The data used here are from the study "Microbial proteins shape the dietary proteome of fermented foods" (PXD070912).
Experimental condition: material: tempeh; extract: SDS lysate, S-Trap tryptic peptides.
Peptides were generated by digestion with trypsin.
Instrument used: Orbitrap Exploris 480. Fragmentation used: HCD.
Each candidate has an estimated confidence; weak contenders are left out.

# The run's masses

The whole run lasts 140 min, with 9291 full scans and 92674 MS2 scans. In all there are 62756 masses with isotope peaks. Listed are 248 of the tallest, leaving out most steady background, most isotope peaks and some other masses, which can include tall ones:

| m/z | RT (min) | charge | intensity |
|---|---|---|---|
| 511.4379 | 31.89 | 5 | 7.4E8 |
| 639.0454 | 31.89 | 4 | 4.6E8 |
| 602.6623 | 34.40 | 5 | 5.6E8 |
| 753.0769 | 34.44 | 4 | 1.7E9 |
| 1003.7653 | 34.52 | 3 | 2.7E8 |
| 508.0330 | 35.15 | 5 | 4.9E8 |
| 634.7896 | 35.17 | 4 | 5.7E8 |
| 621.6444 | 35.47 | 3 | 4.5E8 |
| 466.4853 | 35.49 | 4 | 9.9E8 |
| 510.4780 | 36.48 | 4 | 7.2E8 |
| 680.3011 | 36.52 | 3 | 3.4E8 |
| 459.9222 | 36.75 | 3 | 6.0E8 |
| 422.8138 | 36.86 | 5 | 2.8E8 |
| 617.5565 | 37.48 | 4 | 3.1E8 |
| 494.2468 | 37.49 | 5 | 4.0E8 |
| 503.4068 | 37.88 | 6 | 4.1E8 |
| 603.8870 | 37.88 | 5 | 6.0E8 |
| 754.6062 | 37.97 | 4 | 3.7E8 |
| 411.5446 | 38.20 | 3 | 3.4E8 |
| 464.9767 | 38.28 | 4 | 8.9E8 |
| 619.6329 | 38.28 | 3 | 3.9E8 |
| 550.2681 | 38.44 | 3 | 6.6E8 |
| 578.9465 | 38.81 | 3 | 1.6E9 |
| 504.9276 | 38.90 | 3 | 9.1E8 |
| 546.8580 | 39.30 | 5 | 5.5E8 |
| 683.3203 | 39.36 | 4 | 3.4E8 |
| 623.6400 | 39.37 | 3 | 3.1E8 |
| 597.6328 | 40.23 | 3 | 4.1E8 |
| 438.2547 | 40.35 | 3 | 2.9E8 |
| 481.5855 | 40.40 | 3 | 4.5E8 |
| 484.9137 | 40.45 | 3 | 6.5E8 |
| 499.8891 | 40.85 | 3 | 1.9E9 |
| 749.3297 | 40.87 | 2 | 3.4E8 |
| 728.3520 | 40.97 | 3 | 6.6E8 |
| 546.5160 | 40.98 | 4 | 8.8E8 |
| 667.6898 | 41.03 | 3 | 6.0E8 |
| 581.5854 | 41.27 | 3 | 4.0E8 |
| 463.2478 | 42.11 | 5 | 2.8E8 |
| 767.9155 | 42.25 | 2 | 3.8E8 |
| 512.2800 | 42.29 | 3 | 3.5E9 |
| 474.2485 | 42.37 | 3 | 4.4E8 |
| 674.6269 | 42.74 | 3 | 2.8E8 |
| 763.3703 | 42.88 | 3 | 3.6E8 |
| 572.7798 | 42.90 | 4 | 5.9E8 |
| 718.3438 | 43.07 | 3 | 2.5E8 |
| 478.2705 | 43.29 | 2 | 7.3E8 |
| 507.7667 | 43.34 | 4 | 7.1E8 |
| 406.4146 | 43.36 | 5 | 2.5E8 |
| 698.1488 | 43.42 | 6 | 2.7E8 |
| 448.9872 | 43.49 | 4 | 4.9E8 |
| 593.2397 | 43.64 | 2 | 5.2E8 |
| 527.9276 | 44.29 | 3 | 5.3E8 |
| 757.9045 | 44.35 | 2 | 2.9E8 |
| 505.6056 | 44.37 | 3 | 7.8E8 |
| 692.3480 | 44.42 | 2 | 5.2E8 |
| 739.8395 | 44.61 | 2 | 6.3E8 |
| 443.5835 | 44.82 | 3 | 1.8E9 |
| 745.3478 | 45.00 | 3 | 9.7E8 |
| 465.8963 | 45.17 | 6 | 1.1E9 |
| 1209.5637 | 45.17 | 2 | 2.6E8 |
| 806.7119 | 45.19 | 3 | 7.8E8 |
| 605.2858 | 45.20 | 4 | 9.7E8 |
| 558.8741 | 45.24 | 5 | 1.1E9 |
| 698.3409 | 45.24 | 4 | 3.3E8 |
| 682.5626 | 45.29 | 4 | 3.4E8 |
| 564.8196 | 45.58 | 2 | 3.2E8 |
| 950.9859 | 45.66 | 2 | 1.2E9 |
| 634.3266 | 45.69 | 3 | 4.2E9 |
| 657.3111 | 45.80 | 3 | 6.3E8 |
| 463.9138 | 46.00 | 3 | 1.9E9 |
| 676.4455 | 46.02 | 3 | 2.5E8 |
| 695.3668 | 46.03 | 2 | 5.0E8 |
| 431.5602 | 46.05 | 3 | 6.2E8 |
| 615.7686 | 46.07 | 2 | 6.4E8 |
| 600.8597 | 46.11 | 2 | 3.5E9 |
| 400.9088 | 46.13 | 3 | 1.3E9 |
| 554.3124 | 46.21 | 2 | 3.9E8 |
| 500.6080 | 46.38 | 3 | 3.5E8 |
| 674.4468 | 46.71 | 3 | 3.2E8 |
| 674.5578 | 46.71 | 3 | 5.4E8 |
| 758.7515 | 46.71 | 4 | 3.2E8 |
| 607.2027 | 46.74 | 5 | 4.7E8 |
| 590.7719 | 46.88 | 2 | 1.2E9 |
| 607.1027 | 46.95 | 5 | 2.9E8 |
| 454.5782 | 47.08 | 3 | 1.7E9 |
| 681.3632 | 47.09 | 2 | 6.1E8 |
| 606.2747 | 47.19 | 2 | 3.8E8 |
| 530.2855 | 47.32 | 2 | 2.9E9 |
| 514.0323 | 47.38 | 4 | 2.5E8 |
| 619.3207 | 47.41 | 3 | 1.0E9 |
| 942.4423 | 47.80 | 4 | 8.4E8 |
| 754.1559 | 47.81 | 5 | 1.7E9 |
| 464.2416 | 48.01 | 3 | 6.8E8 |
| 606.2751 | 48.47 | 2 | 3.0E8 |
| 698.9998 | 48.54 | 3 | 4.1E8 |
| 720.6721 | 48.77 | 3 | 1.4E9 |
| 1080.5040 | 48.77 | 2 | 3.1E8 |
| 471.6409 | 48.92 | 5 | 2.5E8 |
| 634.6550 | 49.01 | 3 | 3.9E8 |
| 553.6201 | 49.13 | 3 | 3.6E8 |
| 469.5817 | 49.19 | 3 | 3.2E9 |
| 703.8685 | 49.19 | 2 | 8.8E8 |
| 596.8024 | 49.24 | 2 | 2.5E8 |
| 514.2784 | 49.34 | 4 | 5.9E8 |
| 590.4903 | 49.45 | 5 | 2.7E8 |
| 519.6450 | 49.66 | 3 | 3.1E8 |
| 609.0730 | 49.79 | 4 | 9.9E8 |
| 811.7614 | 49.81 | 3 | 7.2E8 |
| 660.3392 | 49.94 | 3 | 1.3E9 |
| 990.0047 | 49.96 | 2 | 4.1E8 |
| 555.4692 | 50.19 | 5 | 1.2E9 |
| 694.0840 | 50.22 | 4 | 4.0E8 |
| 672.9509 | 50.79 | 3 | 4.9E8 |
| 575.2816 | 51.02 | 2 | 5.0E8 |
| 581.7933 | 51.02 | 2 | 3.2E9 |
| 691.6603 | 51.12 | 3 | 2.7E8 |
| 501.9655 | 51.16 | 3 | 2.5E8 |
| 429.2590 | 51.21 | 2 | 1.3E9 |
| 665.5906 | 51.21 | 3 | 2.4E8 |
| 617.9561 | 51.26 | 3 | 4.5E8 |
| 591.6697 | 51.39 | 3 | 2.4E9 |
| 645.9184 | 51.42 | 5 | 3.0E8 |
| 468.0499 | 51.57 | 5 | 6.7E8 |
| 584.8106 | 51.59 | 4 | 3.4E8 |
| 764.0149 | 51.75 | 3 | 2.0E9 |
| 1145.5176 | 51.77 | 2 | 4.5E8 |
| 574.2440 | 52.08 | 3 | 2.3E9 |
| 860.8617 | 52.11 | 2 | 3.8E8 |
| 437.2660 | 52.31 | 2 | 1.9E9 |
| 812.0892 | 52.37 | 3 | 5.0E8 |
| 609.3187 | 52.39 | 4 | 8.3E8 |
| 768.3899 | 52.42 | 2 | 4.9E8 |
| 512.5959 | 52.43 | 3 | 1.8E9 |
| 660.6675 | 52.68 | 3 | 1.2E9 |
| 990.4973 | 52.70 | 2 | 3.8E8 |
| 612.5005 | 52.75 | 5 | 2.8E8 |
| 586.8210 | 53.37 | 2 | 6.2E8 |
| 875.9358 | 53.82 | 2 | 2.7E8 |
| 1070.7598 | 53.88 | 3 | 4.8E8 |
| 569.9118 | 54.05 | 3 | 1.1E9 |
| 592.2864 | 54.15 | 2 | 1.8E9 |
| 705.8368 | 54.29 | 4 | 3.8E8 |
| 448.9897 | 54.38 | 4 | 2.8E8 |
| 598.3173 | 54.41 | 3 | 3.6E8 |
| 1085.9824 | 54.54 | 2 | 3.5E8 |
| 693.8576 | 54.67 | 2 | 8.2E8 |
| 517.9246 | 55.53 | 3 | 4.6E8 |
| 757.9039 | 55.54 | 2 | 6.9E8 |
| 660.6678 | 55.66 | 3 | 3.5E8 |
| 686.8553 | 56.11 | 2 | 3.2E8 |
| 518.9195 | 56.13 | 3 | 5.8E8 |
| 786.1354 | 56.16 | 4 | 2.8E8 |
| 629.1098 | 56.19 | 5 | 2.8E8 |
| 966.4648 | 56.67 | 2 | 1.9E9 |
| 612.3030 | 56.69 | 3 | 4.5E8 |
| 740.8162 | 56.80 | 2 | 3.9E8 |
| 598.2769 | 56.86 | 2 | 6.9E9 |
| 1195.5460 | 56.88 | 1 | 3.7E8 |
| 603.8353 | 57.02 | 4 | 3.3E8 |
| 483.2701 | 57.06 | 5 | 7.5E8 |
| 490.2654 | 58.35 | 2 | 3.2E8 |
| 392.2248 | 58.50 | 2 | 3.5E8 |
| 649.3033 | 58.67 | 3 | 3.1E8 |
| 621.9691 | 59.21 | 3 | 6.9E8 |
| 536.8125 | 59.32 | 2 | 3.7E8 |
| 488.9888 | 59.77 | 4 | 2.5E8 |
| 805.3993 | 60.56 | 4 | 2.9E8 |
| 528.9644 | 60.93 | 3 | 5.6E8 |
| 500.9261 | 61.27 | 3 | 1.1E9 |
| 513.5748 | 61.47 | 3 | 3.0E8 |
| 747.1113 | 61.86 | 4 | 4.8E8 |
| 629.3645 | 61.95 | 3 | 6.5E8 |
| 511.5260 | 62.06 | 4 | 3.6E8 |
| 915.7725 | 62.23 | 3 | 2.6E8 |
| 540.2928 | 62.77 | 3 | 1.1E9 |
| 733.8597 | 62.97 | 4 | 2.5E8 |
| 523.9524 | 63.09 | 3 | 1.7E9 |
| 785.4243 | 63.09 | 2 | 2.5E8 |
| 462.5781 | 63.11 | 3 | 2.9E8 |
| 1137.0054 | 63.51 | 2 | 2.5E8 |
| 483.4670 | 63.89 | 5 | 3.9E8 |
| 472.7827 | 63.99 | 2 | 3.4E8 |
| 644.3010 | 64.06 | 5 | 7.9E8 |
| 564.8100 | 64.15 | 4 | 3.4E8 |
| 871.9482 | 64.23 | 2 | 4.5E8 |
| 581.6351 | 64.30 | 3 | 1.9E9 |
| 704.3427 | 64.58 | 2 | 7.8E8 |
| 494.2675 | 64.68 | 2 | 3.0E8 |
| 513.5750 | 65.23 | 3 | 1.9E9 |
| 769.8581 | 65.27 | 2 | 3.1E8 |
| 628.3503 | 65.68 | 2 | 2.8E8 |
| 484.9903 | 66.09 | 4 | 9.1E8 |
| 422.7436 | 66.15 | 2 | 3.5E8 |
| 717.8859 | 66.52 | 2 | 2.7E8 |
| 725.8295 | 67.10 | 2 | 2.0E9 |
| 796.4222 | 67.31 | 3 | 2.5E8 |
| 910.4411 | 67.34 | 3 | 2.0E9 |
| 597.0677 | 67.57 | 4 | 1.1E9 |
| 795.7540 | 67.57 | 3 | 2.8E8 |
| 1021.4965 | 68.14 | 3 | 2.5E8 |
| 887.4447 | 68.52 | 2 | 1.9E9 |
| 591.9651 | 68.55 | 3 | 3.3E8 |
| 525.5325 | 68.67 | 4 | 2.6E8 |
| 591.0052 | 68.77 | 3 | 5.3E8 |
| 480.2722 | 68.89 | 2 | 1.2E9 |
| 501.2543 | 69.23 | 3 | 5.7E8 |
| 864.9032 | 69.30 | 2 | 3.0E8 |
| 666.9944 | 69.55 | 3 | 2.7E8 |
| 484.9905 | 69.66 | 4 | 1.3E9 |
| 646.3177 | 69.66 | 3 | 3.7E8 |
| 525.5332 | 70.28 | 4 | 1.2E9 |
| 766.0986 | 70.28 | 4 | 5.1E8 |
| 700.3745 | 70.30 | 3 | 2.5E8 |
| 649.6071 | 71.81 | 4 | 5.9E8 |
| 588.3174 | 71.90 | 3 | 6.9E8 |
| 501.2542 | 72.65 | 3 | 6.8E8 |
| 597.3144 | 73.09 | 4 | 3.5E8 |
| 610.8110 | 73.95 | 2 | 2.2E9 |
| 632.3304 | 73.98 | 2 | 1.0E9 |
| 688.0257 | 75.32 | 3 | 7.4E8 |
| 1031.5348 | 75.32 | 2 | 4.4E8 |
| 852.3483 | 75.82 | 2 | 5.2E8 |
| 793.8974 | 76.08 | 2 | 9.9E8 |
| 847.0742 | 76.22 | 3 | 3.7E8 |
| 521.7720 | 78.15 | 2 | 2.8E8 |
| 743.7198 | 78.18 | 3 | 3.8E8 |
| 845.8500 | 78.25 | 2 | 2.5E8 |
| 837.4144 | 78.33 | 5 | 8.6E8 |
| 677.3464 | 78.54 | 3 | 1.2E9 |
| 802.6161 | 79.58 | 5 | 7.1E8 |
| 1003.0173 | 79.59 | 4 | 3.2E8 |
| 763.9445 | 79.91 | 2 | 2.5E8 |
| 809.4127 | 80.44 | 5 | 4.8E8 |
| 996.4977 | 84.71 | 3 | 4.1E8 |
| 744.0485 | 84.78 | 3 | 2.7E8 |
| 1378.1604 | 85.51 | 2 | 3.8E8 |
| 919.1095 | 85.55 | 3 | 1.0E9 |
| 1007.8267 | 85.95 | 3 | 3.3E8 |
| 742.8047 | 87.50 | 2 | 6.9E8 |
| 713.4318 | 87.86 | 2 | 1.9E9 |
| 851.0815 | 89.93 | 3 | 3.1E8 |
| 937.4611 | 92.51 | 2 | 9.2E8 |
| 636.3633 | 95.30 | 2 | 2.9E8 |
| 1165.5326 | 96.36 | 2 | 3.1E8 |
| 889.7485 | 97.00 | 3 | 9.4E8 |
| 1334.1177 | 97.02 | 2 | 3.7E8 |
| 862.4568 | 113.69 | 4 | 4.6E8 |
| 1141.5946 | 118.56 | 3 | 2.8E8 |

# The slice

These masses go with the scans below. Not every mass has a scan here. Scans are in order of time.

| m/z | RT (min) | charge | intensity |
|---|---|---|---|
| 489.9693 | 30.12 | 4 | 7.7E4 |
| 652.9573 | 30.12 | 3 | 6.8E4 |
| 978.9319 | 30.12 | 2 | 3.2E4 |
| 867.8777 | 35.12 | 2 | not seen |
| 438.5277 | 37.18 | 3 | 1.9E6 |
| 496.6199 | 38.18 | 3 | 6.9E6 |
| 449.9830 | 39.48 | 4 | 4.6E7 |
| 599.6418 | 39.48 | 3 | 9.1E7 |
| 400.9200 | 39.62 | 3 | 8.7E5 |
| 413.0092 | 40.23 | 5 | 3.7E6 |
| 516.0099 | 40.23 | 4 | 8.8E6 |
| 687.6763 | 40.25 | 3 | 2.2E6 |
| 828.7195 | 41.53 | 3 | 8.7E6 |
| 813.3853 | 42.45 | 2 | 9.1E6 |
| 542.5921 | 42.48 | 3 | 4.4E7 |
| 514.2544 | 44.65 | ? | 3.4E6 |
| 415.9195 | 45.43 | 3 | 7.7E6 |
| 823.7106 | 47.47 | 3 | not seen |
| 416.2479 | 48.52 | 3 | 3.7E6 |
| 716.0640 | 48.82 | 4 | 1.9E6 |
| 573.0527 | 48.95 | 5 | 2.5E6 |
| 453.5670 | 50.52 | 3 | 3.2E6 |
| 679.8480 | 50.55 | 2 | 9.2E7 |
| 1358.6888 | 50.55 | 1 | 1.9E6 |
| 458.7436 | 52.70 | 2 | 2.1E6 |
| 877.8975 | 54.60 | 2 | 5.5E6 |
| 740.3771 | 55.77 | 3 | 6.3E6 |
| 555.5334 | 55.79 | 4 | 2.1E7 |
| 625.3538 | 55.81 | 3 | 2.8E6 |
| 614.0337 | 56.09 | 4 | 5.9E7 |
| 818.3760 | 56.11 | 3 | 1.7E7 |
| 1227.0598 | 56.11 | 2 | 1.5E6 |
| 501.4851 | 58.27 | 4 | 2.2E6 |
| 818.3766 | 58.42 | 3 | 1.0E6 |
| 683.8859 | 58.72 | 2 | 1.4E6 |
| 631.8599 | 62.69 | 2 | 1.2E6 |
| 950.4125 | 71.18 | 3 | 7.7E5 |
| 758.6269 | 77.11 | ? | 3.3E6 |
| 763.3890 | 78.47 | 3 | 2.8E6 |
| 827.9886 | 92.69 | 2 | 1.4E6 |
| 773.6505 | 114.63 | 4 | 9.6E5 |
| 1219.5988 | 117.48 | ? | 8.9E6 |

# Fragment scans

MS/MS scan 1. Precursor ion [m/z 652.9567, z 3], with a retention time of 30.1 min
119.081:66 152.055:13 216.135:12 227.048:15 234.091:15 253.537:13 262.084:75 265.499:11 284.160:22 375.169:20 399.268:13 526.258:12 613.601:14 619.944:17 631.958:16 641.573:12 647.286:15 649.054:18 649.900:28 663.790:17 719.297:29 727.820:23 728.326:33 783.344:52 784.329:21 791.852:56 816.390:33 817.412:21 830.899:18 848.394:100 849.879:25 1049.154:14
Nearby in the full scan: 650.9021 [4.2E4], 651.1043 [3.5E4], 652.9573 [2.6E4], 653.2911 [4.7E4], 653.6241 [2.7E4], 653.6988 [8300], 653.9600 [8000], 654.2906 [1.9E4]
Labelled peaks: 526.258 is y8++; 663.790 is y10++ +C[+57.0215]D; 727.820 is y11++ +Q; 791.852 is y12++ +Q; 848.394 is y13++ +L; 262.084 is b2 +TC[+57.0215]; 375.169 is b3 +L; 719.297 is y11-NH3++; 783.344 is y12-NH3++; 816.390 is y13-CH4SO++; 234.091 is a2; 647.286 is precursor-NH3+++; 728.326 is y11++ 13C
Ranking:
1. TC[+57.0215]LQQC[+57.0215]DSM[+15.9949]KQEREK (good, 90%)

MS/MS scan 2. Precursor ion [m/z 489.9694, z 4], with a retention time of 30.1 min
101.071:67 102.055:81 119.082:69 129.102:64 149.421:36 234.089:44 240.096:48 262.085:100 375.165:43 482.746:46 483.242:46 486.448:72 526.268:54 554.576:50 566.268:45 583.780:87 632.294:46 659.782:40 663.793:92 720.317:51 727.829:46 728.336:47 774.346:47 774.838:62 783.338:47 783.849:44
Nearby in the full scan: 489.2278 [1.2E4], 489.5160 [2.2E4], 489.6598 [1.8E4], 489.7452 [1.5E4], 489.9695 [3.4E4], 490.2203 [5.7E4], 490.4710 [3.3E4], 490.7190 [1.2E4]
The same neutral mass as scan 1, in a different charge state and at about the same time. Shared peaks include that scan's b2, b3, y8++, y10++ and y11++.
Labelled peaks: 482.746 is y7++; 526.268 is y8++ +S; 583.780 is y9++ +D; 663.793 is y10++ +C[+57.0215]; 727.829 is y11++ +Q; 262.085 is b2 +TC[+57.0215]; 375.165 is b3 +L; 129.102 is y1-H2O; 783.338 is y12-NH3++; 234.089 is a2; 101.071 is imm. Q; 102.055 is imm. E; 728.336 is y11++ 13C
Ranking:
1. TC[+57.0215]LQQC[+57.0215]DSM[+15.9949]KQEREK (firm, 99%)

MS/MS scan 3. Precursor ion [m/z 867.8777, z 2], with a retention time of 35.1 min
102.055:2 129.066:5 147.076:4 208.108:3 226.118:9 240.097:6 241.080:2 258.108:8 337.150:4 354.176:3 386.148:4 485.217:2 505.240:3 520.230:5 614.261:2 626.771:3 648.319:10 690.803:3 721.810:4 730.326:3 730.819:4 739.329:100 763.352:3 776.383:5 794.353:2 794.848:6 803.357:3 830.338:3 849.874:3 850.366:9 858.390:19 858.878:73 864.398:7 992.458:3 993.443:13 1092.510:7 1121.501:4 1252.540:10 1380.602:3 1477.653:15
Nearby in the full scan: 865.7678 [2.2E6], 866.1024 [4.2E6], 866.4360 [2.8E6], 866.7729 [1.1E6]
Labelled peaks: 520.230 is y4; 648.319 is y5 +K; 763.352 is y6 +D; 864.398 is y7 +T; 993.443 is y8 +E; 1092.510 is y9 +V; 1252.540 is y10 +C[+57.0215]; 626.771 is y10++; 1380.602 is y11 +Q; 690.803 is y11++; 1477.653 is y12 +P; 739.329 is y12++; 803.357 is y13++ +Q; 258.108 is b2 +EQ; 730.326 is y12-H2O++; 730.819 is y12-NH3++; 794.353 is y13-H2O++; 794.848 is y13-NH3++; 240.097 is b2-H2O; 241.080 is b2-NH3; 337.150 is b3-H2O; 102.055 is a1; 858.878 is precursor-H2O++; 226.118 is int QP; 354.176 is int QPQ; 386.148 is int PQC[+57.0215]; 485.217 is int PQC[+57.0215]V; 614.261 is int PQC[+57.0215]VE
Ranking:
1. EQPQC[+57.0215]VETDKGC[+57.0215]QR (firm, 99%)

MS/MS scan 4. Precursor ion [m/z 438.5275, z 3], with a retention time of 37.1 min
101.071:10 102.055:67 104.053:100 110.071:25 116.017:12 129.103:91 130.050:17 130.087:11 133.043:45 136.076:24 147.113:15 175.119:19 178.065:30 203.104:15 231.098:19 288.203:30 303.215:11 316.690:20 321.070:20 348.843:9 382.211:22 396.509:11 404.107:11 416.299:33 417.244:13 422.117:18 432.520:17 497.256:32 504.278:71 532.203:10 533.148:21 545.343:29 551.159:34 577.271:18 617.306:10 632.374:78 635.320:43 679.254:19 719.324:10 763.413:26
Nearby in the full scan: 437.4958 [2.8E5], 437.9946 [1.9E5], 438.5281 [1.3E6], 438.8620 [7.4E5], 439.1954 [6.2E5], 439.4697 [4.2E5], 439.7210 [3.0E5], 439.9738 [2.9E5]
Labelled peaks: no assignments
Ranking: not identified

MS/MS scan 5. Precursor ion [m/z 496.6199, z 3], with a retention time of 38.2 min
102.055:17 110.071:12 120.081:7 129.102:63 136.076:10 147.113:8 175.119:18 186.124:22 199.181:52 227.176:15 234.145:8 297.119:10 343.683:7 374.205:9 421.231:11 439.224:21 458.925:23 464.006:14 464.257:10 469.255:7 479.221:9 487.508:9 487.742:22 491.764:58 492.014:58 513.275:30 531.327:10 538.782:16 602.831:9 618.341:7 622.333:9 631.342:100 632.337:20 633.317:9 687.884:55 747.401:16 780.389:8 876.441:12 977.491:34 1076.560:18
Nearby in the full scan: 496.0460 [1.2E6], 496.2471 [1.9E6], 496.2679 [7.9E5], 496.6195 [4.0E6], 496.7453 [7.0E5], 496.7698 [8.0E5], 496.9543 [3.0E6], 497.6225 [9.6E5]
Labelled peaks: 175.119 is y1 +R; 531.327 is y4 +EVK; 747.401 is y6 +SE; 374.205 is y6++; 876.441 is y7 +E; 977.491 is y8 +T; 1076.560 is y9 +V; 538.782 is y9++; 602.831 is y10++ +K; 631.342 is y11++ +G; 421.231 is y11+++; 687.884 is y12++ +L; 458.925 is y12+++; 227.176 is b2 +IL; 622.333 is y11-H2O++; 199.181 is a2; 186.124 is int GK; 102.055 is imm. E
Ranking:
1. ILGKVTESEEVKR (firm, 99%)

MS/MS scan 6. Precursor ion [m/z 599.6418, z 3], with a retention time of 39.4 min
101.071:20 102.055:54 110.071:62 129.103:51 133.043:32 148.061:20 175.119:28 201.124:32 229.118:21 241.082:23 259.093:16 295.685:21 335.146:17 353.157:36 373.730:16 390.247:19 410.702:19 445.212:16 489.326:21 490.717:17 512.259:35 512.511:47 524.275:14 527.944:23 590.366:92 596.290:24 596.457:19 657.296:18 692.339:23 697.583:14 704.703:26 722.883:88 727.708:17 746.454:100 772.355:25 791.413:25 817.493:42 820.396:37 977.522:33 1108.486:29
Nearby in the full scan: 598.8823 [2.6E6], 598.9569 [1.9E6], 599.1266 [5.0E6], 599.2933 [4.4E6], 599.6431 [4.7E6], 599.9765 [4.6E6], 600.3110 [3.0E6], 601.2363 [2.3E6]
Labelled peaks: 746.454 is y6; 373.730 is y6++; 817.493 is y7 +A; 977.522 is y8 +C[+57.0215]; 791.413 is y13++; 596.290 is y10-NH3++; 101.071 is imm. Q; 133.043 is imm. C(cam)
Ranking:
1. NTLLFAC[+57.0215]C[+57.0215]AKQVTTK[+42.0106] (speculative, 35%)
2. NTLLFAC[+57.0215]C[+57.0215]AK[+42.0106]QVTTK (speculative, 20%)

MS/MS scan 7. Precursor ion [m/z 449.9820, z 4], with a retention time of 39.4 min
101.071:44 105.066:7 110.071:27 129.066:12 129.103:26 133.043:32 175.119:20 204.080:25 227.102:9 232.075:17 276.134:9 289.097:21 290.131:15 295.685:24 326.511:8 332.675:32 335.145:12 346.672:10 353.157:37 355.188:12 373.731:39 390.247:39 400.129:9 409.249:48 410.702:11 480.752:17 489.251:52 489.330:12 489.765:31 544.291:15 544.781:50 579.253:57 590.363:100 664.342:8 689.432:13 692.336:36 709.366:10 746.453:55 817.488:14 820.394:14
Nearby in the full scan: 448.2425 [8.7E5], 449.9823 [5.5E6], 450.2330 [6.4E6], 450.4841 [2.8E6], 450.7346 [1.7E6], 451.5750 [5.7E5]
Labelled peaks: no assignments
Ranking: no peptide assigned

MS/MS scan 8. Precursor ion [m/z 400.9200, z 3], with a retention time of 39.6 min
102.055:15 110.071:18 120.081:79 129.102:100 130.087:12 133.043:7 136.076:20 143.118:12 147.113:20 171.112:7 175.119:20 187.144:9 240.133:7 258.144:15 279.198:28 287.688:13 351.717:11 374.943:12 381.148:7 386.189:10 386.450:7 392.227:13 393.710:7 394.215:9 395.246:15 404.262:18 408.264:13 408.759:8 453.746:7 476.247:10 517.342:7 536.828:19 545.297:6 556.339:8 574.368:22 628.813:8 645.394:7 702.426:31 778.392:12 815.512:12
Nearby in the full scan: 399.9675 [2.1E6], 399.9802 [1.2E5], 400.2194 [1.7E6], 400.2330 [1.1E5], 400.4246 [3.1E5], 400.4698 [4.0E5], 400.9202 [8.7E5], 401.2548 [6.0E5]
Labelled peaks: 175.119 is y1 +R; 404.262 is y3 +TK; 517.342 is y4 +L; 574.368 is y5 +G; 287.688 is y5++; 702.426 is y7 +GA; 351.717 is y7++; 815.512 is y8 +L; 536.828 is y11++ +SGI; 395.246 is precursor-NH3+++; 240.133 is int SGI-H2O; 258.144 is int SGI
Ranking:
1. KSGILGAGLTKR (firm, 99%)

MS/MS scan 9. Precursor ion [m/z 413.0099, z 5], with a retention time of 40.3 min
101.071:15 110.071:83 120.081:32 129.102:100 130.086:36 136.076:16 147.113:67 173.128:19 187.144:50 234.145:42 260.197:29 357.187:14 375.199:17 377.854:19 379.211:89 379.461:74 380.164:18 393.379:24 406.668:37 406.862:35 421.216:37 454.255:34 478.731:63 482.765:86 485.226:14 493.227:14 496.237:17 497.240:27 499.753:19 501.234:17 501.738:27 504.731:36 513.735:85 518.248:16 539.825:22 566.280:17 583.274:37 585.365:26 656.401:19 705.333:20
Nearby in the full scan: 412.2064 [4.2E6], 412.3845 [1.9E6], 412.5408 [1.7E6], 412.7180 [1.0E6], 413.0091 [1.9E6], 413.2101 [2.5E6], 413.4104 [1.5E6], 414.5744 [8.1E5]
Labelled peaks: 147.113 is y1 +K; 260.197 is y2 +I; 187.144 is y3++ +I; 585.365 is y5 +PD; 656.401 is y6 +A; 454.255 is y9++ +GGH; 482.765 is y10++ +G; 485.226 is b8++; 513.735 is b9++ +G; 129.102 is y1-H2O; 130.086 is y1-NH3; 504.731 is b9-H2O++; 110.071 is imm. H; 136.076 is imm. Y
Ranking:
1. TIHTYHSEGAGGGHAPDIIK (good, 90%)

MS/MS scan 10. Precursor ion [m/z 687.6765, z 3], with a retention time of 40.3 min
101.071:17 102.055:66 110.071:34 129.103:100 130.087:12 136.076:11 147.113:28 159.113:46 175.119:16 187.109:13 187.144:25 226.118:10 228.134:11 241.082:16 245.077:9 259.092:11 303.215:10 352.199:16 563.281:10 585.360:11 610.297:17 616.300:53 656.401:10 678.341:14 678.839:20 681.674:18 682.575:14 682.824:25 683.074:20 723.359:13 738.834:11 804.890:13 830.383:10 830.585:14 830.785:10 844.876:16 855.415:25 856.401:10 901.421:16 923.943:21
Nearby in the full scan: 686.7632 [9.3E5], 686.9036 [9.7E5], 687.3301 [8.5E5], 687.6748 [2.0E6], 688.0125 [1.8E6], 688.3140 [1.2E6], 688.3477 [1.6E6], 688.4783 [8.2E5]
The same neutral mass as scan 9, in a different charge state and at about the same time. Recurring here: scan 9's y1, y3++, y5 and y6.
Labelled peaks: 147.113 is y1 +K; 187.144 is y3++ +II; 585.360 is y5 +PD; 656.401 is y6 +A; 723.359 is y15++; 804.890 is y16++ +Y; 855.415 is y17++ +T; 923.943 is y18++ +H; 352.199 is b3 +TIH; 616.300 is b5 +TY; 738.834 is b15++; 844.876 is b17++ +PD; 901.421 is b18++ +I; 129.103 is y1-H2O; 130.087 is y1-NH3; 681.674 is precursor-H2O+++; 102.055 is imm. E; 110.071 is imm. H; 136.076 is imm. Y
Ranking:
1. TIHTYHSEGAGGGHAPDIIK (good, 90%)

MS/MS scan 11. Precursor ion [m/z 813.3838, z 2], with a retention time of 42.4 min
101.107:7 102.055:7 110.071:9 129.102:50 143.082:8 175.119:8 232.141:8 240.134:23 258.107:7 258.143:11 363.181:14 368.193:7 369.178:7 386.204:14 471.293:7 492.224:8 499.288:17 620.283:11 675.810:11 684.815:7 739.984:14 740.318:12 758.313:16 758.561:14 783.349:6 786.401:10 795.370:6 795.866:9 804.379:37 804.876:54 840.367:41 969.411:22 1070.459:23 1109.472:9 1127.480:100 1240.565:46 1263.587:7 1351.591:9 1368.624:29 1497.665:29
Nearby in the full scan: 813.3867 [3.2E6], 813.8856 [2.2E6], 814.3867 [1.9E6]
Labelled peaks: 175.119 is y1 +R; 232.141 is y2 +G; 363.181 is y3 +M; 492.224 is y4 +E; 620.283 is y5 +Q; 783.349 is y6 +Y; 840.367 is y7 +G; 969.411 is y8 +E; 1070.459 is y9 +T; 1127.480 is y10 +G; 1240.565 is y11 +L; 1368.624 is y12 +Q; 684.815 is y12++; 1497.665 is y13 +E; 258.143 is b2 +KE; 386.204 is b3 +Q; 499.288 is b4 +L; 786.401 is b7 +GTE; 1263.587 is b11; 1109.472 is y10-H2O; 1351.591 is y12-NH3; 675.810 is y12-H2O++; 240.134 is b2-H2O; 368.193 is b3-H2O; 369.178 is b3-NH3; 101.107 is a1; 471.293 is a4; 804.379 is precursor-H2O++; 804.876 is precursor-NH3++; 258.107 is int EQ; 102.055 is imm. E
Ranking:
1. KEQLGTEGYQEMGR (firm, 99%)

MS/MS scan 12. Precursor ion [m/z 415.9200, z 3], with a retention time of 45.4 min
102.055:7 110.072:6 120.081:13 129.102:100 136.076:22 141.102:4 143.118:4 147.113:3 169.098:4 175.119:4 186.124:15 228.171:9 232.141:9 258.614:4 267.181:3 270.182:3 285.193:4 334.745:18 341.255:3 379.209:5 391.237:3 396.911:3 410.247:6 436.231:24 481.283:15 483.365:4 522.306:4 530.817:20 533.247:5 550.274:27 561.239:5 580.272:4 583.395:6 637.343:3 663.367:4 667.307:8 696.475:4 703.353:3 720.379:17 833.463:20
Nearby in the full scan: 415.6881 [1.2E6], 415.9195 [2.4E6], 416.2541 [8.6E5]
Labelled peaks: 175.119 is y1 +R; 232.141 is y2 +G; 379.209 is y3 +F; 436.231 is y4 +G; 550.274 is y5 +N; 720.379 is y7 +GI; 833.463 is y8 +I; 481.283 is y9++ +K; 530.817 is y10++ +V; 396.911 is y11+++ +K; 186.124 is b2 +GK; 285.193 is b3 +V; 583.395 is b6 +KIG; 696.475 is b7 +I; 533.247 is y5-NH3; 703.353 is y7-NH3; 522.306 is y10-NH3++; 169.098 is b2-NH3; 267.181 is b3-H2O; 410.247 is precursor-NH3+++; 228.171 is int KV; 341.255 is int VKI; 120.081 is imm. F
Ranking:
1. GKVKIGINGFGR (firm, 99%)

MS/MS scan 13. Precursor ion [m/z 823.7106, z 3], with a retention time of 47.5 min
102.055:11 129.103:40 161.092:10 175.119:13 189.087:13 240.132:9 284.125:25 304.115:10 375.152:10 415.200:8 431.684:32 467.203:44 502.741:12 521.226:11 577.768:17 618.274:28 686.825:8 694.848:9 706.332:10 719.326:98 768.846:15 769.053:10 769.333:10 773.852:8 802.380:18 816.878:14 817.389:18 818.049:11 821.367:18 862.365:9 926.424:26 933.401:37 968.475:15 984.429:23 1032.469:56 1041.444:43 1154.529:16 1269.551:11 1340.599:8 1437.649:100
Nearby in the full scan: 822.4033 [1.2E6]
Labelled peaks: 175.119 is y1 +R; 706.332 is y5; 821.367 is y6 +D; 984.429 is y7 +Y; 1041.444 is y8 +G; 521.226 is y8++; 1154.529 is y9 +L; 577.768 is y9++; 1269.551 is y10 +D; 1340.599 is y11 +A; 1437.649 is y12 +P; 719.326 is y12++; 926.424 is y16++; 189.087 is b2 +TS; 304.115 is b3 +D; 375.152 is b4 +A; 618.274 is b6 +KD; 862.365 is b8 +PM[+15.9949]; 431.684 is b8++; 933.401 is b9 +A; 467.203 is b9++; 1032.469 is b10 +V; 968.475 is b10-CH4SO; 161.092 is a2; 802.380 is precursor-CH4SO+++; 284.125 is int PAD; 415.200 is int PM[+15.9949]AV; 102.055 is imm. E
Ranking:
1. TSDAKDPM[+15.9949]AVPADLGYDENC[+57.0215]KR (firm, 99%)

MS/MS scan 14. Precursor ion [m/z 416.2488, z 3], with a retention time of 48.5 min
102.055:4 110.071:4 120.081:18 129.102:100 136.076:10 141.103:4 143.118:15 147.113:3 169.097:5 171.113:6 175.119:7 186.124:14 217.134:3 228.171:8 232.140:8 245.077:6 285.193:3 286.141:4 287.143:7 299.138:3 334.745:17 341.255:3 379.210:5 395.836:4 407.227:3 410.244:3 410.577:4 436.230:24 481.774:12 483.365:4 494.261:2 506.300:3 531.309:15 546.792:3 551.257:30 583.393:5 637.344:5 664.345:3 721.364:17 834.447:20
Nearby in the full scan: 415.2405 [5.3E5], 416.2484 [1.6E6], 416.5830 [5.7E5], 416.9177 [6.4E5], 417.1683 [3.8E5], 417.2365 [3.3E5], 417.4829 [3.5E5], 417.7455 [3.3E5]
Relative to scan 12, this peptide measures about 0.99 Da heavier. Shared peaks include scan 12's b2, b3, b6, y1, y2, y3 and y4. Shifted by that mass, divided by the ion's charge: scan 12's y5 to 551.257, y7 to 721.364, y8 to 834.447, y9++ to 481.774, y10++ to 531.309.
Labelled peaks: 175.119 is y1 +R; 232.140 is y2 +G; 379.210 is y3 +F; 436.230 is y4 +G; 551.257 is y5 +N[+0.9840]; 664.345 is y6 +I; 721.364 is y7 +G; 834.447 is y8 +I; 481.774 is y9++ +K; 531.309 is y10++ +V; 186.124 is b2 +GK; 285.193 is b3 +V; 583.393 is b6 +KIG; 169.097 is b2-NH3; 410.244 is precursor-H2O+++; 143.118 is int IG-CO; 171.113 is int IG; 228.171 is int KV; 286.141 is int GIN[+0.9840]; 341.255 is int VKI; 120.081 is imm. F; 410.577 is precursor-H2O+++ 13C
Ranking:
1. GKVKIGIN[+0.9840]GFGR (firm, 99%)

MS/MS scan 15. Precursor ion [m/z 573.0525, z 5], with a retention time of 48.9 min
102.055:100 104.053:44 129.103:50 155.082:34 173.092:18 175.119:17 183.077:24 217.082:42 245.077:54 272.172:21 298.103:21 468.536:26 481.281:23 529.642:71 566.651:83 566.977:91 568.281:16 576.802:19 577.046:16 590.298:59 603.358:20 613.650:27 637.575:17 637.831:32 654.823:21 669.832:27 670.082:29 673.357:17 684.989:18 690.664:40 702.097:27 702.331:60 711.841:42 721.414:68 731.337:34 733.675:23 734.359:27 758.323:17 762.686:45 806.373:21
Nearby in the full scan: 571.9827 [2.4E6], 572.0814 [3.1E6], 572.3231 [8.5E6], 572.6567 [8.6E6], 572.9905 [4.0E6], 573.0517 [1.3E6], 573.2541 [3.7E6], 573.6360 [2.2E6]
Labelled peaks: 175.119 is y1 +R; 590.298 is y10++; 654.823 is y11++ +E; 711.841 is y12++ +N; 690.664 is y18+++; 733.675 is y19+++ +E; 762.686 is y20+++ +S; 806.373 is y21+++ +M; 183.077 is b2-H2O; 298.103 is b3-H2O; 102.055 is a1; 173.092 is a2; 104.053 is imm. M
Ranking:
1. EADEMSESAKETMNEGYDRAKDQAR (good, 90%)

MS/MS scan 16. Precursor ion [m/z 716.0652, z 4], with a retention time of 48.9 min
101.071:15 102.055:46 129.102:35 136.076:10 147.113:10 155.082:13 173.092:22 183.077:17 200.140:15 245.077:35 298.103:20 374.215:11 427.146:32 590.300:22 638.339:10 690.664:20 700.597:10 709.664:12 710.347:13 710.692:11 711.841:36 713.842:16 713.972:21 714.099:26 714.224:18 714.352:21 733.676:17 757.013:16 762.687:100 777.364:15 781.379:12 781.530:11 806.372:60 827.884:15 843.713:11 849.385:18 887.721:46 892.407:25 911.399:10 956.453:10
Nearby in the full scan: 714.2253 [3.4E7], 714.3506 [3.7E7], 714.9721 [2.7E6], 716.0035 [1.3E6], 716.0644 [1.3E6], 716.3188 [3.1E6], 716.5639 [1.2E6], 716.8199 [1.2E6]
Same neutral mass as scan 15, in a different charge state and at about the same time. Recurring here: that scan's y10++, y12++, y18+++, y19+++, y20+++ and y21+++.
Labelled peaks: 374.215 is y3 +QAR; 590.300 is y10++; 711.841 is y12++ +NE; 777.364 is y13++ +M; 827.884 is y14++ +T; 892.407 is y15++ +E; 956.453 is y16++ +K; 690.664 is y18+++ +SA; 733.676 is y19+++ +E; 762.687 is y20+++ +S; 806.372 is y21+++ +M; 849.385 is y22+++ +E; 887.721 is y23+++ +D; 911.399 is y24+++ +A; 183.077 is b2-H2O; 298.103 is b3-H2O; 427.146 is b4-H2O; 102.055 is a1; 173.092 is a2; 200.140 is int AK; 245.077 is int DE; 101.071 is imm. Q; 136.076 is imm. Y
Ranking:
1. EADEMSESAKETMNEGYDRAKDQAR (firm, 99%)

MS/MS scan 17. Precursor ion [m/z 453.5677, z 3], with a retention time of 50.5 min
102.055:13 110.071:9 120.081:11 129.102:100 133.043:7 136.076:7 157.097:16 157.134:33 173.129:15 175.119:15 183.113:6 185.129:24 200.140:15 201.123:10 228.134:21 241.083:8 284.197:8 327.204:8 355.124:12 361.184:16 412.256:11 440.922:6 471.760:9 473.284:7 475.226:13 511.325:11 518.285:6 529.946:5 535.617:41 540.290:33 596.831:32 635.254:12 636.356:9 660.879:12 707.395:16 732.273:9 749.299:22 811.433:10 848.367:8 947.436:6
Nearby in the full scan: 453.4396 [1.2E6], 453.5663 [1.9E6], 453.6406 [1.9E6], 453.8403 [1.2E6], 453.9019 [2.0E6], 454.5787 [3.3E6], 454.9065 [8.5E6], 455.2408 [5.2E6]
Labelled peaks: 175.119 is y1 +R; 361.184 is y3 +GE; 475.226 is y4 +N; 635.254 is y5 +C[+57.0215]; 749.299 is y6 +N; 848.367 is y7 +V; 947.436 is y8 +V; 185.129 is b2 +AL; 284.197 is b3 +V; 412.256 is b4 +Q; 511.325 is b5 +V; 732.273 is y6-NH3; 157.134 is a2; 327.204 is int VQV; 102.055 is imm. E; 133.043 is imm. C(cam)
Ranking:
1. ALVQVVNC[+57.0215]NGER (firm, 99%)

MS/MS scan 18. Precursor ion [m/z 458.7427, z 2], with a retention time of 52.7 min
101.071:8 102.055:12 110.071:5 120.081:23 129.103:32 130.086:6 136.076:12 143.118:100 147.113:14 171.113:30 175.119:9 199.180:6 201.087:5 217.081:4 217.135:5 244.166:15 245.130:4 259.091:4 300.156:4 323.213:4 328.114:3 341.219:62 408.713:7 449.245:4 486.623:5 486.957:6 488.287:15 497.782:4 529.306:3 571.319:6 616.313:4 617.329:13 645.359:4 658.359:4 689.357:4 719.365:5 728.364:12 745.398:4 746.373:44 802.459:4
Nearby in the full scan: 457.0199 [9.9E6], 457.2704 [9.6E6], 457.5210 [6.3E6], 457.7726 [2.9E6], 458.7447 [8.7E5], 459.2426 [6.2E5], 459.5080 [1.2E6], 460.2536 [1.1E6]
Labelled peaks: 147.113 is y1 +K; 244.166 is y2 +P; 341.219 is y3 +P; 488.287 is y4 +F; 617.329 is y5 +E; 746.373 is y6 +E; 171.113 is b2 +GL; 300.156 is b3 +E; 129.103 is y1-H2O; 130.086 is y1-NH3; 728.364 is y6-H2O; 143.118 is a2; 217.135 is int FP-CO; 245.130 is int FP; 259.091 is int EE; 102.055 is imm. E; 120.081 is imm. F
Ranking:
1. GLEEFPPK (firm, 99%)

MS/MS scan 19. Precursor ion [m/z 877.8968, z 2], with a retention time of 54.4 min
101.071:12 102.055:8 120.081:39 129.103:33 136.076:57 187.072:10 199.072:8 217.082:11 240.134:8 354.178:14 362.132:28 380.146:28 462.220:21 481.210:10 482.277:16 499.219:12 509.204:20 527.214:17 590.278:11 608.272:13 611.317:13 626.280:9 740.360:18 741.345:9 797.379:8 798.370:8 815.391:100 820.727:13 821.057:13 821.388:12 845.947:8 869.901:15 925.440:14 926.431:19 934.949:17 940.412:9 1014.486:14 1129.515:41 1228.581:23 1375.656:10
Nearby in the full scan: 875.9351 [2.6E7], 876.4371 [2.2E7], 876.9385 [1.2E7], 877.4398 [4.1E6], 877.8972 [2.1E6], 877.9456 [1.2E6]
Labelled peaks: 462.220 is y4; 590.278 is y5 +Q; 815.391 is y7 +PQ; 1014.486 is y9 +AQ; 1129.515 is y10 +D; 1228.581 is y11 +V; 1375.656 is y12 +F; 217.082 is b2 +ES; 380.146 is b3 +Y; 527.214 is b4 +F; 626.280 is b5 +V; 940.412 is b8 +DAQ; 187.072 is y2-H2O; 797.379 is y7-H2O; 798.370 is y7-NH3; 925.440 is y8-H2O; 926.431 is y8-NH3; 199.072 is b2-H2O; 362.132 is b3-H2O; 509.204 is b4-H2O; 608.272 is b5-H2O; 102.055 is a1; 499.219 is a4; 354.178 is int QPQ; 611.317 is int PQQKE; 740.360 is int PQQKEE; 101.071 is imm. Q; 120.081 is imm. F; 136.076 is imm. Y
Ranking:
1. ESYFVDAQPQQKEEG (firm, 99%)

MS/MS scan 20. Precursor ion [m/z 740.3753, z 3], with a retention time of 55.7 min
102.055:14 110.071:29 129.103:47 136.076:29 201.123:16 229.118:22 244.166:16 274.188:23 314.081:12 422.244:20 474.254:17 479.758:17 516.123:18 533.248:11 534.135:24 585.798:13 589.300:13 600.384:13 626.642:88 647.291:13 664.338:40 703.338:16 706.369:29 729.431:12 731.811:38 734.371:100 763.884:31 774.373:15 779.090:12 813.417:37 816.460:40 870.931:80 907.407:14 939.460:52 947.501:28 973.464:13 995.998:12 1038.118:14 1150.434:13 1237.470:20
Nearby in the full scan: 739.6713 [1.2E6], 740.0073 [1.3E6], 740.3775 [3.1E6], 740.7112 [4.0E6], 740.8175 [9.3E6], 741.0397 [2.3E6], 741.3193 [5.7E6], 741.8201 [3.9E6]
Labelled peaks: 274.188 is y2 +VR; 422.244 is y8++; 479.758 is y9++ +D; 585.798 is y11++ +PD; 706.369 is y13++ +IQ; 763.884 is y14++ +D; 813.417 is y15++ +V; 870.931 is y16++ +D; 939.460 is y17++ +H; 626.642 is y17+++; 995.998 is y18++ +I; 664.338 is y18+++; 229.118 is b2 +EV; 973.464 is b18++; 102.055 is a1; 201.123 is a2; 734.371 is precursor-H2O+++; 110.071 is imm. H
Ranking:
1. EVIHDVDIQPDDAAAAREVR (firm, 99%)

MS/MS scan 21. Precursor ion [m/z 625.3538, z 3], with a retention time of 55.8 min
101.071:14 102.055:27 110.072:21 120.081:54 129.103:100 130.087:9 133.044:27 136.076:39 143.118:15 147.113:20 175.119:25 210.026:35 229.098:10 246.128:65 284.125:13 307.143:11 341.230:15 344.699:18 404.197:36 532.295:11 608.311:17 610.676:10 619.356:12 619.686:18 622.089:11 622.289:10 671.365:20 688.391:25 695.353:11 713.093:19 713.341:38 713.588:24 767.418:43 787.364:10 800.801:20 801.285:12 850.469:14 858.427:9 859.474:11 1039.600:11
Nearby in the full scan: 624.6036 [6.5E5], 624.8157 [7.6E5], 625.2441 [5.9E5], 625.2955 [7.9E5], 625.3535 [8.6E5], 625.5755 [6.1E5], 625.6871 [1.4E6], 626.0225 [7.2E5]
Labelled peaks: 175.119 is y1 +R; 688.391 is y5; 344.699 is y5++; 767.418 is y14++; 341.230 is b3 +LAR; 1039.600 is b11; 850.469 is b16++; 671.365 is y5-NH3; 120.081 is imm. F; 136.076 is imm. Y
Ranking:
1. LARPVLGGSSTFPYPRR (good, 90%)

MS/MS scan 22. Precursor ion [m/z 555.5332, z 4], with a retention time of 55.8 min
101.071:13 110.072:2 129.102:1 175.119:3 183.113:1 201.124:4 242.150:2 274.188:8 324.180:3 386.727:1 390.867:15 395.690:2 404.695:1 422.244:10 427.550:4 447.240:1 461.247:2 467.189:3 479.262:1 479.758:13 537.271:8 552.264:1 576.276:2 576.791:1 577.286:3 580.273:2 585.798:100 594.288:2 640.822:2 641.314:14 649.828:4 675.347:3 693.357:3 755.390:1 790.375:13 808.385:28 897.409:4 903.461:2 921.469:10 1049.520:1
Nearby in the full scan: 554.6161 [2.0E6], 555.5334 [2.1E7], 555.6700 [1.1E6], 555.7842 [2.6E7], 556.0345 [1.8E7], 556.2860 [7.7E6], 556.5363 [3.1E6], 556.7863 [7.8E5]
Same neutral mass as scan 20, in a different charge state and at about the same time. The peaks in common include that scan's y2, y8++, y9++ and y11++.
Labelled peaks: 175.119 is y1 +R; 274.188 is y2 +V; 386.727 is y7++; 422.244 is y8++ +A; 479.758 is y9++ +D; 537.271 is y10++ +D; 585.798 is y11++ +P; 390.867 is y11+++; 649.828 is y12++ +Q; 479.262 is b4; 594.288 is b5 +D; 693.357 is b6 +V; 808.385 is b7 +D; 404.695 is b7++; 921.469 is b8 +I; 1049.520 is b9 +Q; 576.791 is y11-H2O++; 577.286 is y11-NH3++; 640.822 is y12-H2O++; 641.314 is y12-NH3++; 461.247 is b4-H2O; 576.276 is b5-H2O; 675.347 is b6-H2O; 790.375 is b7-H2O; 395.690 is b7-H2O++; 903.461 is b8-H2O; 201.124 is a2; 242.150 is int IQ; 467.189 is int HDVD; 101.071 is imm. Q; 110.072 is imm. H
Ranking:
1. EVIHDVDIQPDDAAAAREVR (firm, 99%)

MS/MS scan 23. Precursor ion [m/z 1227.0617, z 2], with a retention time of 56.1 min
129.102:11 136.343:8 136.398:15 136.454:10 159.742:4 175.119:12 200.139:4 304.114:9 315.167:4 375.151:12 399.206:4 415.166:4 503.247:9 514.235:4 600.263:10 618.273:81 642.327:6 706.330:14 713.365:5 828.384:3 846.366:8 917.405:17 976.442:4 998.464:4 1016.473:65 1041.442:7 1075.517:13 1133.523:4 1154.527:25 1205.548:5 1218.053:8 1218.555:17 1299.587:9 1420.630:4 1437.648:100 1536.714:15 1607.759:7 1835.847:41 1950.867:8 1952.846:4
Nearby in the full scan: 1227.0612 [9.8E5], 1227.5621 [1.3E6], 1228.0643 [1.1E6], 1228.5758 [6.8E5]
Compared with scan 13, this peptide measures about 16.00 Da lighter. Shared peaks include scan 13's b3, b4, b6, y1, y5, y8, y9 and y12. Shifted by that mass: scan 13's b8 to 846.366, b9 to 917.405, b10 to 1016.473.
Labelled peaks: 175.119 is y1 +R; 706.330 is y5; 1041.442 is y8 +GYD; 1154.527 is y9 +L; 1437.648 is y12 +PAD; 1536.714 is y13 +V; 1607.759 is y14 +A; 1835.847 is y16 +PM; 1950.867 is y17 +D; 304.114 is b3 +TSD; 375.151 is b4 +A; 503.247 is b5 +K; 618.273 is b6 +D; 846.366 is b8 +PM; 917.405 is b9 +A; 1016.473 is b10 +V; 1299.587 is b13 +PAD; 1420.630 is y12-NH3; 600.263 is b6-H2O; 998.464 is b10-H2O; 1218.053 is precursor-H2O++; 1218.555 is precursor-NH3++; 200.139 is int AK; 315.167 is int DAK; 399.206 is int PMAV; 415.166 is int DPMA
Ranking:
1. TSDAKDPMAVPADLGYDENC[+57.0215]KR (firm, 99%)

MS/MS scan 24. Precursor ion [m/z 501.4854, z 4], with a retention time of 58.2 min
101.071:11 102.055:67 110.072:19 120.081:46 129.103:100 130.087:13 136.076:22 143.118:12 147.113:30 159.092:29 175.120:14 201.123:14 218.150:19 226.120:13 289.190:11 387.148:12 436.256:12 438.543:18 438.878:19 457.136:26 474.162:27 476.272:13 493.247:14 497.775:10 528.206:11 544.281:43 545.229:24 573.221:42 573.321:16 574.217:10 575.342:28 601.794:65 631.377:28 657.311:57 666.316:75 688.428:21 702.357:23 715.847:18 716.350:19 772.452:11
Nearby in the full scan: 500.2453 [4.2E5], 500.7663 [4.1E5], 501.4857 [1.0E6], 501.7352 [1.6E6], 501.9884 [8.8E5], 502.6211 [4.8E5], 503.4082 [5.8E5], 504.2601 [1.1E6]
Labelled peaks: 147.113 is y1 +K; 218.150 is y2 +A; 289.190 is y3 +A; 436.256 is y4 +F; 573.321 is y5 +H; 772.452 is y7 +AK; 544.281 is y10++ +GEE; 601.794 is y11++ +D; 666.316 is y12++ +E; 715.847 is y13++ +V; 474.162 is b4; 129.103 is y1-H2O; 130.087 is y1-NH3; 201.123 is y2-NH3; 657.311 is y12-H2O++; 102.055 is imm. E; 110.072 is imm. H; 120.081 is imm. F; 159.092 is imm. W; 716.350 is y13++ 13C
Ranking:
1. WGDDVVEDGEEAKHFAAK (firm, 99%)

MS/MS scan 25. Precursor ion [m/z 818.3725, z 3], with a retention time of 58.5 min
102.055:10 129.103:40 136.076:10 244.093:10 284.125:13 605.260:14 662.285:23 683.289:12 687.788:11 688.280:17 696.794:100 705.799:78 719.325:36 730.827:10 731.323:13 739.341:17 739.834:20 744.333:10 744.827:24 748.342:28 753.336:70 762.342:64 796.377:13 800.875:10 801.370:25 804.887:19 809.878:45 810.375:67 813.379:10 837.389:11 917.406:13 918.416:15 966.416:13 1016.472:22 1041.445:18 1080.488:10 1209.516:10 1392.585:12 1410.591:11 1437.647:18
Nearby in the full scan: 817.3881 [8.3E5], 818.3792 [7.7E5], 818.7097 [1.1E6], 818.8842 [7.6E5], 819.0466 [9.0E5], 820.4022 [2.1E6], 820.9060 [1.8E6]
The same neutral mass as scan 23, in a different charge state, but 2 min later. Shared peaks include that scan's b9, b10, y8 and y12.
Labelled peaks: 1041.445 is y8; 1437.647 is y12; 719.325 is y12++; 917.406 is b9; 1016.472 is b10 +V; 966.416 is y7-H2O; 662.285 is y11-NH3++; 102.055 is imm. E; 136.076 is imm. Y
Ranking:
1. TSDAKDPMAVPADLGYDENC[+57.0215]KR (tentative, 60%)

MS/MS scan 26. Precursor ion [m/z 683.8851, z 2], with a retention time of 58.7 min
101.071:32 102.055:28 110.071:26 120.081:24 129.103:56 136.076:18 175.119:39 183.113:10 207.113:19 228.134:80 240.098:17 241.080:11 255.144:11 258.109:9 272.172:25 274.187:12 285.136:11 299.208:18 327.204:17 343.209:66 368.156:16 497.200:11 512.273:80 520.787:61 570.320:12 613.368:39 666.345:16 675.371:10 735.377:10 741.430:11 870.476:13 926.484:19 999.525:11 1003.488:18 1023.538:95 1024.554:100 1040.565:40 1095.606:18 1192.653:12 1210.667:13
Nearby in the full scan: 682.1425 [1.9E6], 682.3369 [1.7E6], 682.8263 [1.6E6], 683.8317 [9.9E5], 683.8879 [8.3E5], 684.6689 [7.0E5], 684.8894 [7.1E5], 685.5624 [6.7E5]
Labelled peaks: 175.119 is y1 +R; 272.172 is y2 +P; 343.209 is y3 +A; 1040.565 is y9; 520.787 is y9++; 570.320 is y10++ +V; 228.134 is b3 +AGV; 327.204 is b4 +V; 1024.554 is b10; 1192.653 is b12 +AP; 255.144 is y2-NH3; 926.484 is y8-NH3; 1023.538 is y9-NH3; 512.273 is y9-NH3++; 101.071 is a2; 299.208 is a4; 675.371 is precursor-NH3++; 102.055 is imm. E; 120.081 is imm. F
Ranking:
1. AGVVPPARFEAPR (good, 90%)

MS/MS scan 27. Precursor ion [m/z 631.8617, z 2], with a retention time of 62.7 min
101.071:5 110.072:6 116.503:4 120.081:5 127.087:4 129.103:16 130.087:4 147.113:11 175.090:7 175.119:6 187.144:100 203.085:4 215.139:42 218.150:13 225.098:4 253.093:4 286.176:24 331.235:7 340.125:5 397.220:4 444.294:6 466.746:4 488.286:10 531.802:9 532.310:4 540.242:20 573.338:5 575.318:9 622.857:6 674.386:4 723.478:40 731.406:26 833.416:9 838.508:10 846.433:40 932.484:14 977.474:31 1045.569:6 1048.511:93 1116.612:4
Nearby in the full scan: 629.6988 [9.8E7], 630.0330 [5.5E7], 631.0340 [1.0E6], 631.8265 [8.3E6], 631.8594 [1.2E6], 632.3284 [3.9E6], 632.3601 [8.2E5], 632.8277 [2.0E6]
Labelled peaks: 147.113 is y1 +K; 218.150 is y2 +A; 331.235 is y3 +L; 723.478 is y7; 838.508 is y8 +D; 488.286 is y9++ +H; 531.802 is y10++ +S; 575.318 is y11++ +S; 540.242 is b5; 833.416 is b8 +PPV; 932.484 is b9 +V; 466.746 is b9++; 1045.569 is b10 +L; 1116.612 is b11 +A; 129.103 is y1-H2O; 130.087 is y1-NH3; 622.857 is precursor-H2O++; 340.125 is int SHD; 110.072 is imm. H
Ranking:
1. LSSHDPPVVLAK (firm, 99%)

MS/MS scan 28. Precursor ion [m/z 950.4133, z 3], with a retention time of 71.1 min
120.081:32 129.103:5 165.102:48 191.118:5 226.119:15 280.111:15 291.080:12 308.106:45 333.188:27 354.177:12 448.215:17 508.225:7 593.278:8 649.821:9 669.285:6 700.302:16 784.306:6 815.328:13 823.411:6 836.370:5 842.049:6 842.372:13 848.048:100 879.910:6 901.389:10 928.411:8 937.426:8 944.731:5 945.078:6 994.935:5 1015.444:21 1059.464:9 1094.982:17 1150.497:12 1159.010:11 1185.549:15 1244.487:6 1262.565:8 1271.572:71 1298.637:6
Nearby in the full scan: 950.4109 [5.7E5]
Labelled peaks: 333.188 is y3 +GTR; 448.215 is y4 +D; 700.302 is y6 +HD; 815.328 is y7 +D; 928.411 is y8 +I; 1015.444 is y9 +S; 508.225 is y9++; 1185.549 is y11 +GI; 593.278 is y11++; 1298.637 is y12 +I; 649.821 is y12++; 879.910 is y16++; 937.426 is y17++ +D; 994.935 is y18++ +D; 1059.464 is y19++ +E; 1094.982 is y20++ +A; 1159.010 is y21++ +Q; 1271.572 is y23++ +PQ; 848.048 is y23+++; 901.389 is y24+++ +C[+57.0215]; 308.106 is b2 +FC[+57.0215]; 1150.497 is y21-NH3++; 1262.565 is y23-H2O++; 280.111 is a2; 944.731 is precursor-NH3+++; 226.119 is int PQ; 354.177 is int PQQ; 669.285 is int PQQAED; 120.081 is imm. F
Ranking:
1. FC[+57.0215]PQQAEDDKC[+57.0215]GDIGISIDHDDGTR (firm, 99%)

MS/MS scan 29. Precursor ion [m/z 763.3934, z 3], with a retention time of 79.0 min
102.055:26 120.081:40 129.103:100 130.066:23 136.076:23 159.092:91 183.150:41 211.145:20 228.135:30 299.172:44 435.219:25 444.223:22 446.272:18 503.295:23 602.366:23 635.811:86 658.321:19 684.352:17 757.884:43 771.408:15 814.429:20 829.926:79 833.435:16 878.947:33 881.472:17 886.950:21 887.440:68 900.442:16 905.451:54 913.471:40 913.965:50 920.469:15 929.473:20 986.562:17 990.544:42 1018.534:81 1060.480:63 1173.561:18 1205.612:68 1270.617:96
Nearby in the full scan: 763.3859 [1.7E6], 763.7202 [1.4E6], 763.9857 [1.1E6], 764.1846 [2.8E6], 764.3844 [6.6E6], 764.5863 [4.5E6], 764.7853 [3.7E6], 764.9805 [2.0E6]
Labelled peaks: 658.321 is y5; 771.408 is y6 +I; 900.442 is y7 +E; 1060.480 is y8 +C[+57.0215]; 1173.561 is y9 +I; 1270.617 is y10 +P; 635.811 is y10++; 905.451 is b8; 1018.534 is b9 +I; 129.103 is y1-H2O; 120.081 is b2-NH3++; 887.440 is b8-H2O; 444.223 is b8-H2O++; 990.544 is a9; 102.055 is imm. E; 136.076 is imm. Y
Ranking:
1. VRNPYSTSIPIC[+57.0215]EINYSFK (good, 90%)

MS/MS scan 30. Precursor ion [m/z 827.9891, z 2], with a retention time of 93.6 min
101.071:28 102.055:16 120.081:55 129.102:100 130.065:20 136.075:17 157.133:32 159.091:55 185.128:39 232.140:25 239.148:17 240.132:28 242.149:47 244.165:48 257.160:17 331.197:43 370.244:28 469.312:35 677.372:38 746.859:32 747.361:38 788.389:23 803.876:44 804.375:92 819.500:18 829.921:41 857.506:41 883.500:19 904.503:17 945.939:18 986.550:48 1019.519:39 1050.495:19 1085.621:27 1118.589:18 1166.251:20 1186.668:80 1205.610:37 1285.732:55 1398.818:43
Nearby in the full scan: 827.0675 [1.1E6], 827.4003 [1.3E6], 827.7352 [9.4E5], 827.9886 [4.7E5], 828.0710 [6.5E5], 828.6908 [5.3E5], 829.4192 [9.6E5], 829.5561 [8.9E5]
Labelled peaks: 244.165 is y2 +PK; 331.197 is y3 +S; 857.506 is y9; 986.550 is y10 +E; 1085.621 is y11 +V; 1186.668 is y12 +T; 1285.732 is y13 +V; 1398.818 is y14 +I; 257.160 is b2 +KQ; 370.244 is b3 +I; 469.312 is b4 +V; 129.102 is y1-H2O; 239.148 is b2-H2O; 240.132 is b2-NH3; 101.071 is imm. Q; 102.055 is imm. E
Ranking:
1. KQIVTVEGGLSVISPK (firm, 99%)
Apparently also in the isolation window: IKGTVVLMPKNELEVNPDGSAVDNLNAFLGR, charge 4, m/z 828.44; its peaks: 232.140 is y2; 677.372 is y6; 904.503 is y8; 1019.519 is y9; 1118.589 is y10

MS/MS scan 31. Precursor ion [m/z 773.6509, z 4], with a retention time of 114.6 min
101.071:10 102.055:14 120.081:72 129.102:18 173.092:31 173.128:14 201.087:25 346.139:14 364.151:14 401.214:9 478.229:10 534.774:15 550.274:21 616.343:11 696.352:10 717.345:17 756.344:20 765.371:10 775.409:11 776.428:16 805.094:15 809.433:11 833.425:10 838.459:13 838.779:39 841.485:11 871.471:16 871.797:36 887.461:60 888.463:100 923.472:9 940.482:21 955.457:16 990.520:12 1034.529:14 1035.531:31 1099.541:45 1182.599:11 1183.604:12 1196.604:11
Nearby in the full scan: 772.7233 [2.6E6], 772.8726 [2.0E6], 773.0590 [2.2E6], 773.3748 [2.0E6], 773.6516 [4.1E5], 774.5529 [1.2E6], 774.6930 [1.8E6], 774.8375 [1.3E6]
Labelled peaks: 1099.541 is y9; 550.274 is y9++; 955.457 is b9; 478.229 is b9++; 534.774 is b10++ +L; 1196.604 is b12 +AG; 940.482 is b19++; 696.352 is int PEEVIQ; 101.071 is imm. Q; 102.055 is imm. E; 120.081 is imm. F
Ranking:
1. TNDRPSIGNLAGANSLLNALPEEVIQHTF (tentative, 60%)

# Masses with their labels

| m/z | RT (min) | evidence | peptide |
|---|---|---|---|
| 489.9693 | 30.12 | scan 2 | TC[+57.0215]LQQC[+57.0215]DSM[+15.9949]KQEREK |
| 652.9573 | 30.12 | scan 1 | TC[+57.0215]LQQC[+57.0215]DSM[+15.9949]KQEREK |
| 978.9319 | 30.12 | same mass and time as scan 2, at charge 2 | TC[+57.0215]LQQC[+57.0215]DSM[+15.9949]KQEREK |
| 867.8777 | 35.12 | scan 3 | EQPQC[+57.0215]VETDKGC[+57.0215]QR |
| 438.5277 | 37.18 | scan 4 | unknown |
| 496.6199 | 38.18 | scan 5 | ILGKVTESEEVKR |
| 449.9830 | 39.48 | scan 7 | unknown |
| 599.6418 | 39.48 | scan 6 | NTLLFAC[+57.0215]C[+57.0215]AKQVTTK[+42.0106] (only a guess) |
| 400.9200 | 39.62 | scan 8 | KSGILGAGLTKR |
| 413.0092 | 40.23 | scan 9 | TIHTYHSEGAGGGHAPDIIK |
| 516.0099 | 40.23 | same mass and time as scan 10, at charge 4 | TIHTYHSEGAGGGHAPDIIK |
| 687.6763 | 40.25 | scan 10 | TIHTYHSEGAGGGHAPDIIK |
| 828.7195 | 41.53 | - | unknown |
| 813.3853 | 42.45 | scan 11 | KEQLGTEGYQEMGR |
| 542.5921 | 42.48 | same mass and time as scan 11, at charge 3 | KEQLGTEGYQEMGR |
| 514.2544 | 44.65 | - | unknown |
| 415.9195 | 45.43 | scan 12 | GKVKIGINGFGR |
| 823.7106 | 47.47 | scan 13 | TSDAKDPM[+15.9949]AVPADLGYDENC[+57.0215]KR |
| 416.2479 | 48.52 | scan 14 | GKVKIGIN[+0.9840]GFGR |
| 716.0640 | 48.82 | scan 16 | EADEMSESAKETMNEGYDRAKDQAR |
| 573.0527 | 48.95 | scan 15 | EADEMSESAKETMNEGYDRAKDQAR |
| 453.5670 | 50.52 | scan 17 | ALVQVVNC[+57.0215]NGER |
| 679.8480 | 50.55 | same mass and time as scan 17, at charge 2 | ALVQVVNC[+57.0215]NGER |
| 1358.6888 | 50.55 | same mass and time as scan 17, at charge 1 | ALVQVVNC[+57.0215]NGER |
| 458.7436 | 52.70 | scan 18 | GLEEFPPK |
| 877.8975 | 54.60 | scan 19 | ESYFVDAQPQQKEEG |
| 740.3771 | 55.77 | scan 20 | EVIHDVDIQPDDAAAAREVR |
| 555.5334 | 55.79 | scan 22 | EVIHDVDIQPDDAAAAREVR |
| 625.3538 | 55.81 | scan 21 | LARPVLGGSSTFPYPRR |
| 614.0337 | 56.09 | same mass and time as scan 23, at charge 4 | TSDAKDPMAVPADLGYDENC[+57.0215]KR |
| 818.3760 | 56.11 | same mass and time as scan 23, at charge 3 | TSDAKDPMAVPADLGYDENC[+57.0215]KR |
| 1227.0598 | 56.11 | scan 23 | TSDAKDPMAVPADLGYDENC[+57.0215]KR |
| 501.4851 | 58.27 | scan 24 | WGDDVVEDGEEAKHFAAK |
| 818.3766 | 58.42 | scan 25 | TSDAKDPMAVPADLGYDENC[+57.0215]KR (uncertain) |
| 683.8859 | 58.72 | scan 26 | AGVVPPARFEAPR |
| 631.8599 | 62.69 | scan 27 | LSSHDPPVVLAK |
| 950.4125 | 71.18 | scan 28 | FC[+57.0215]PQQAEDDKC[+57.0215]GDIGISIDHDDGTR |
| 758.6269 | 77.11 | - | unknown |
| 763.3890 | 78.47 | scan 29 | VRNPYSTSIPIC[+57.0215]EINYSFK |
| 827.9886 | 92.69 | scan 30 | KQIVTVEGGLSVISPK |
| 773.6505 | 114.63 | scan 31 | TNDRPSIGNLAGANSLLNALPEEVIQHTF (uncertain) |
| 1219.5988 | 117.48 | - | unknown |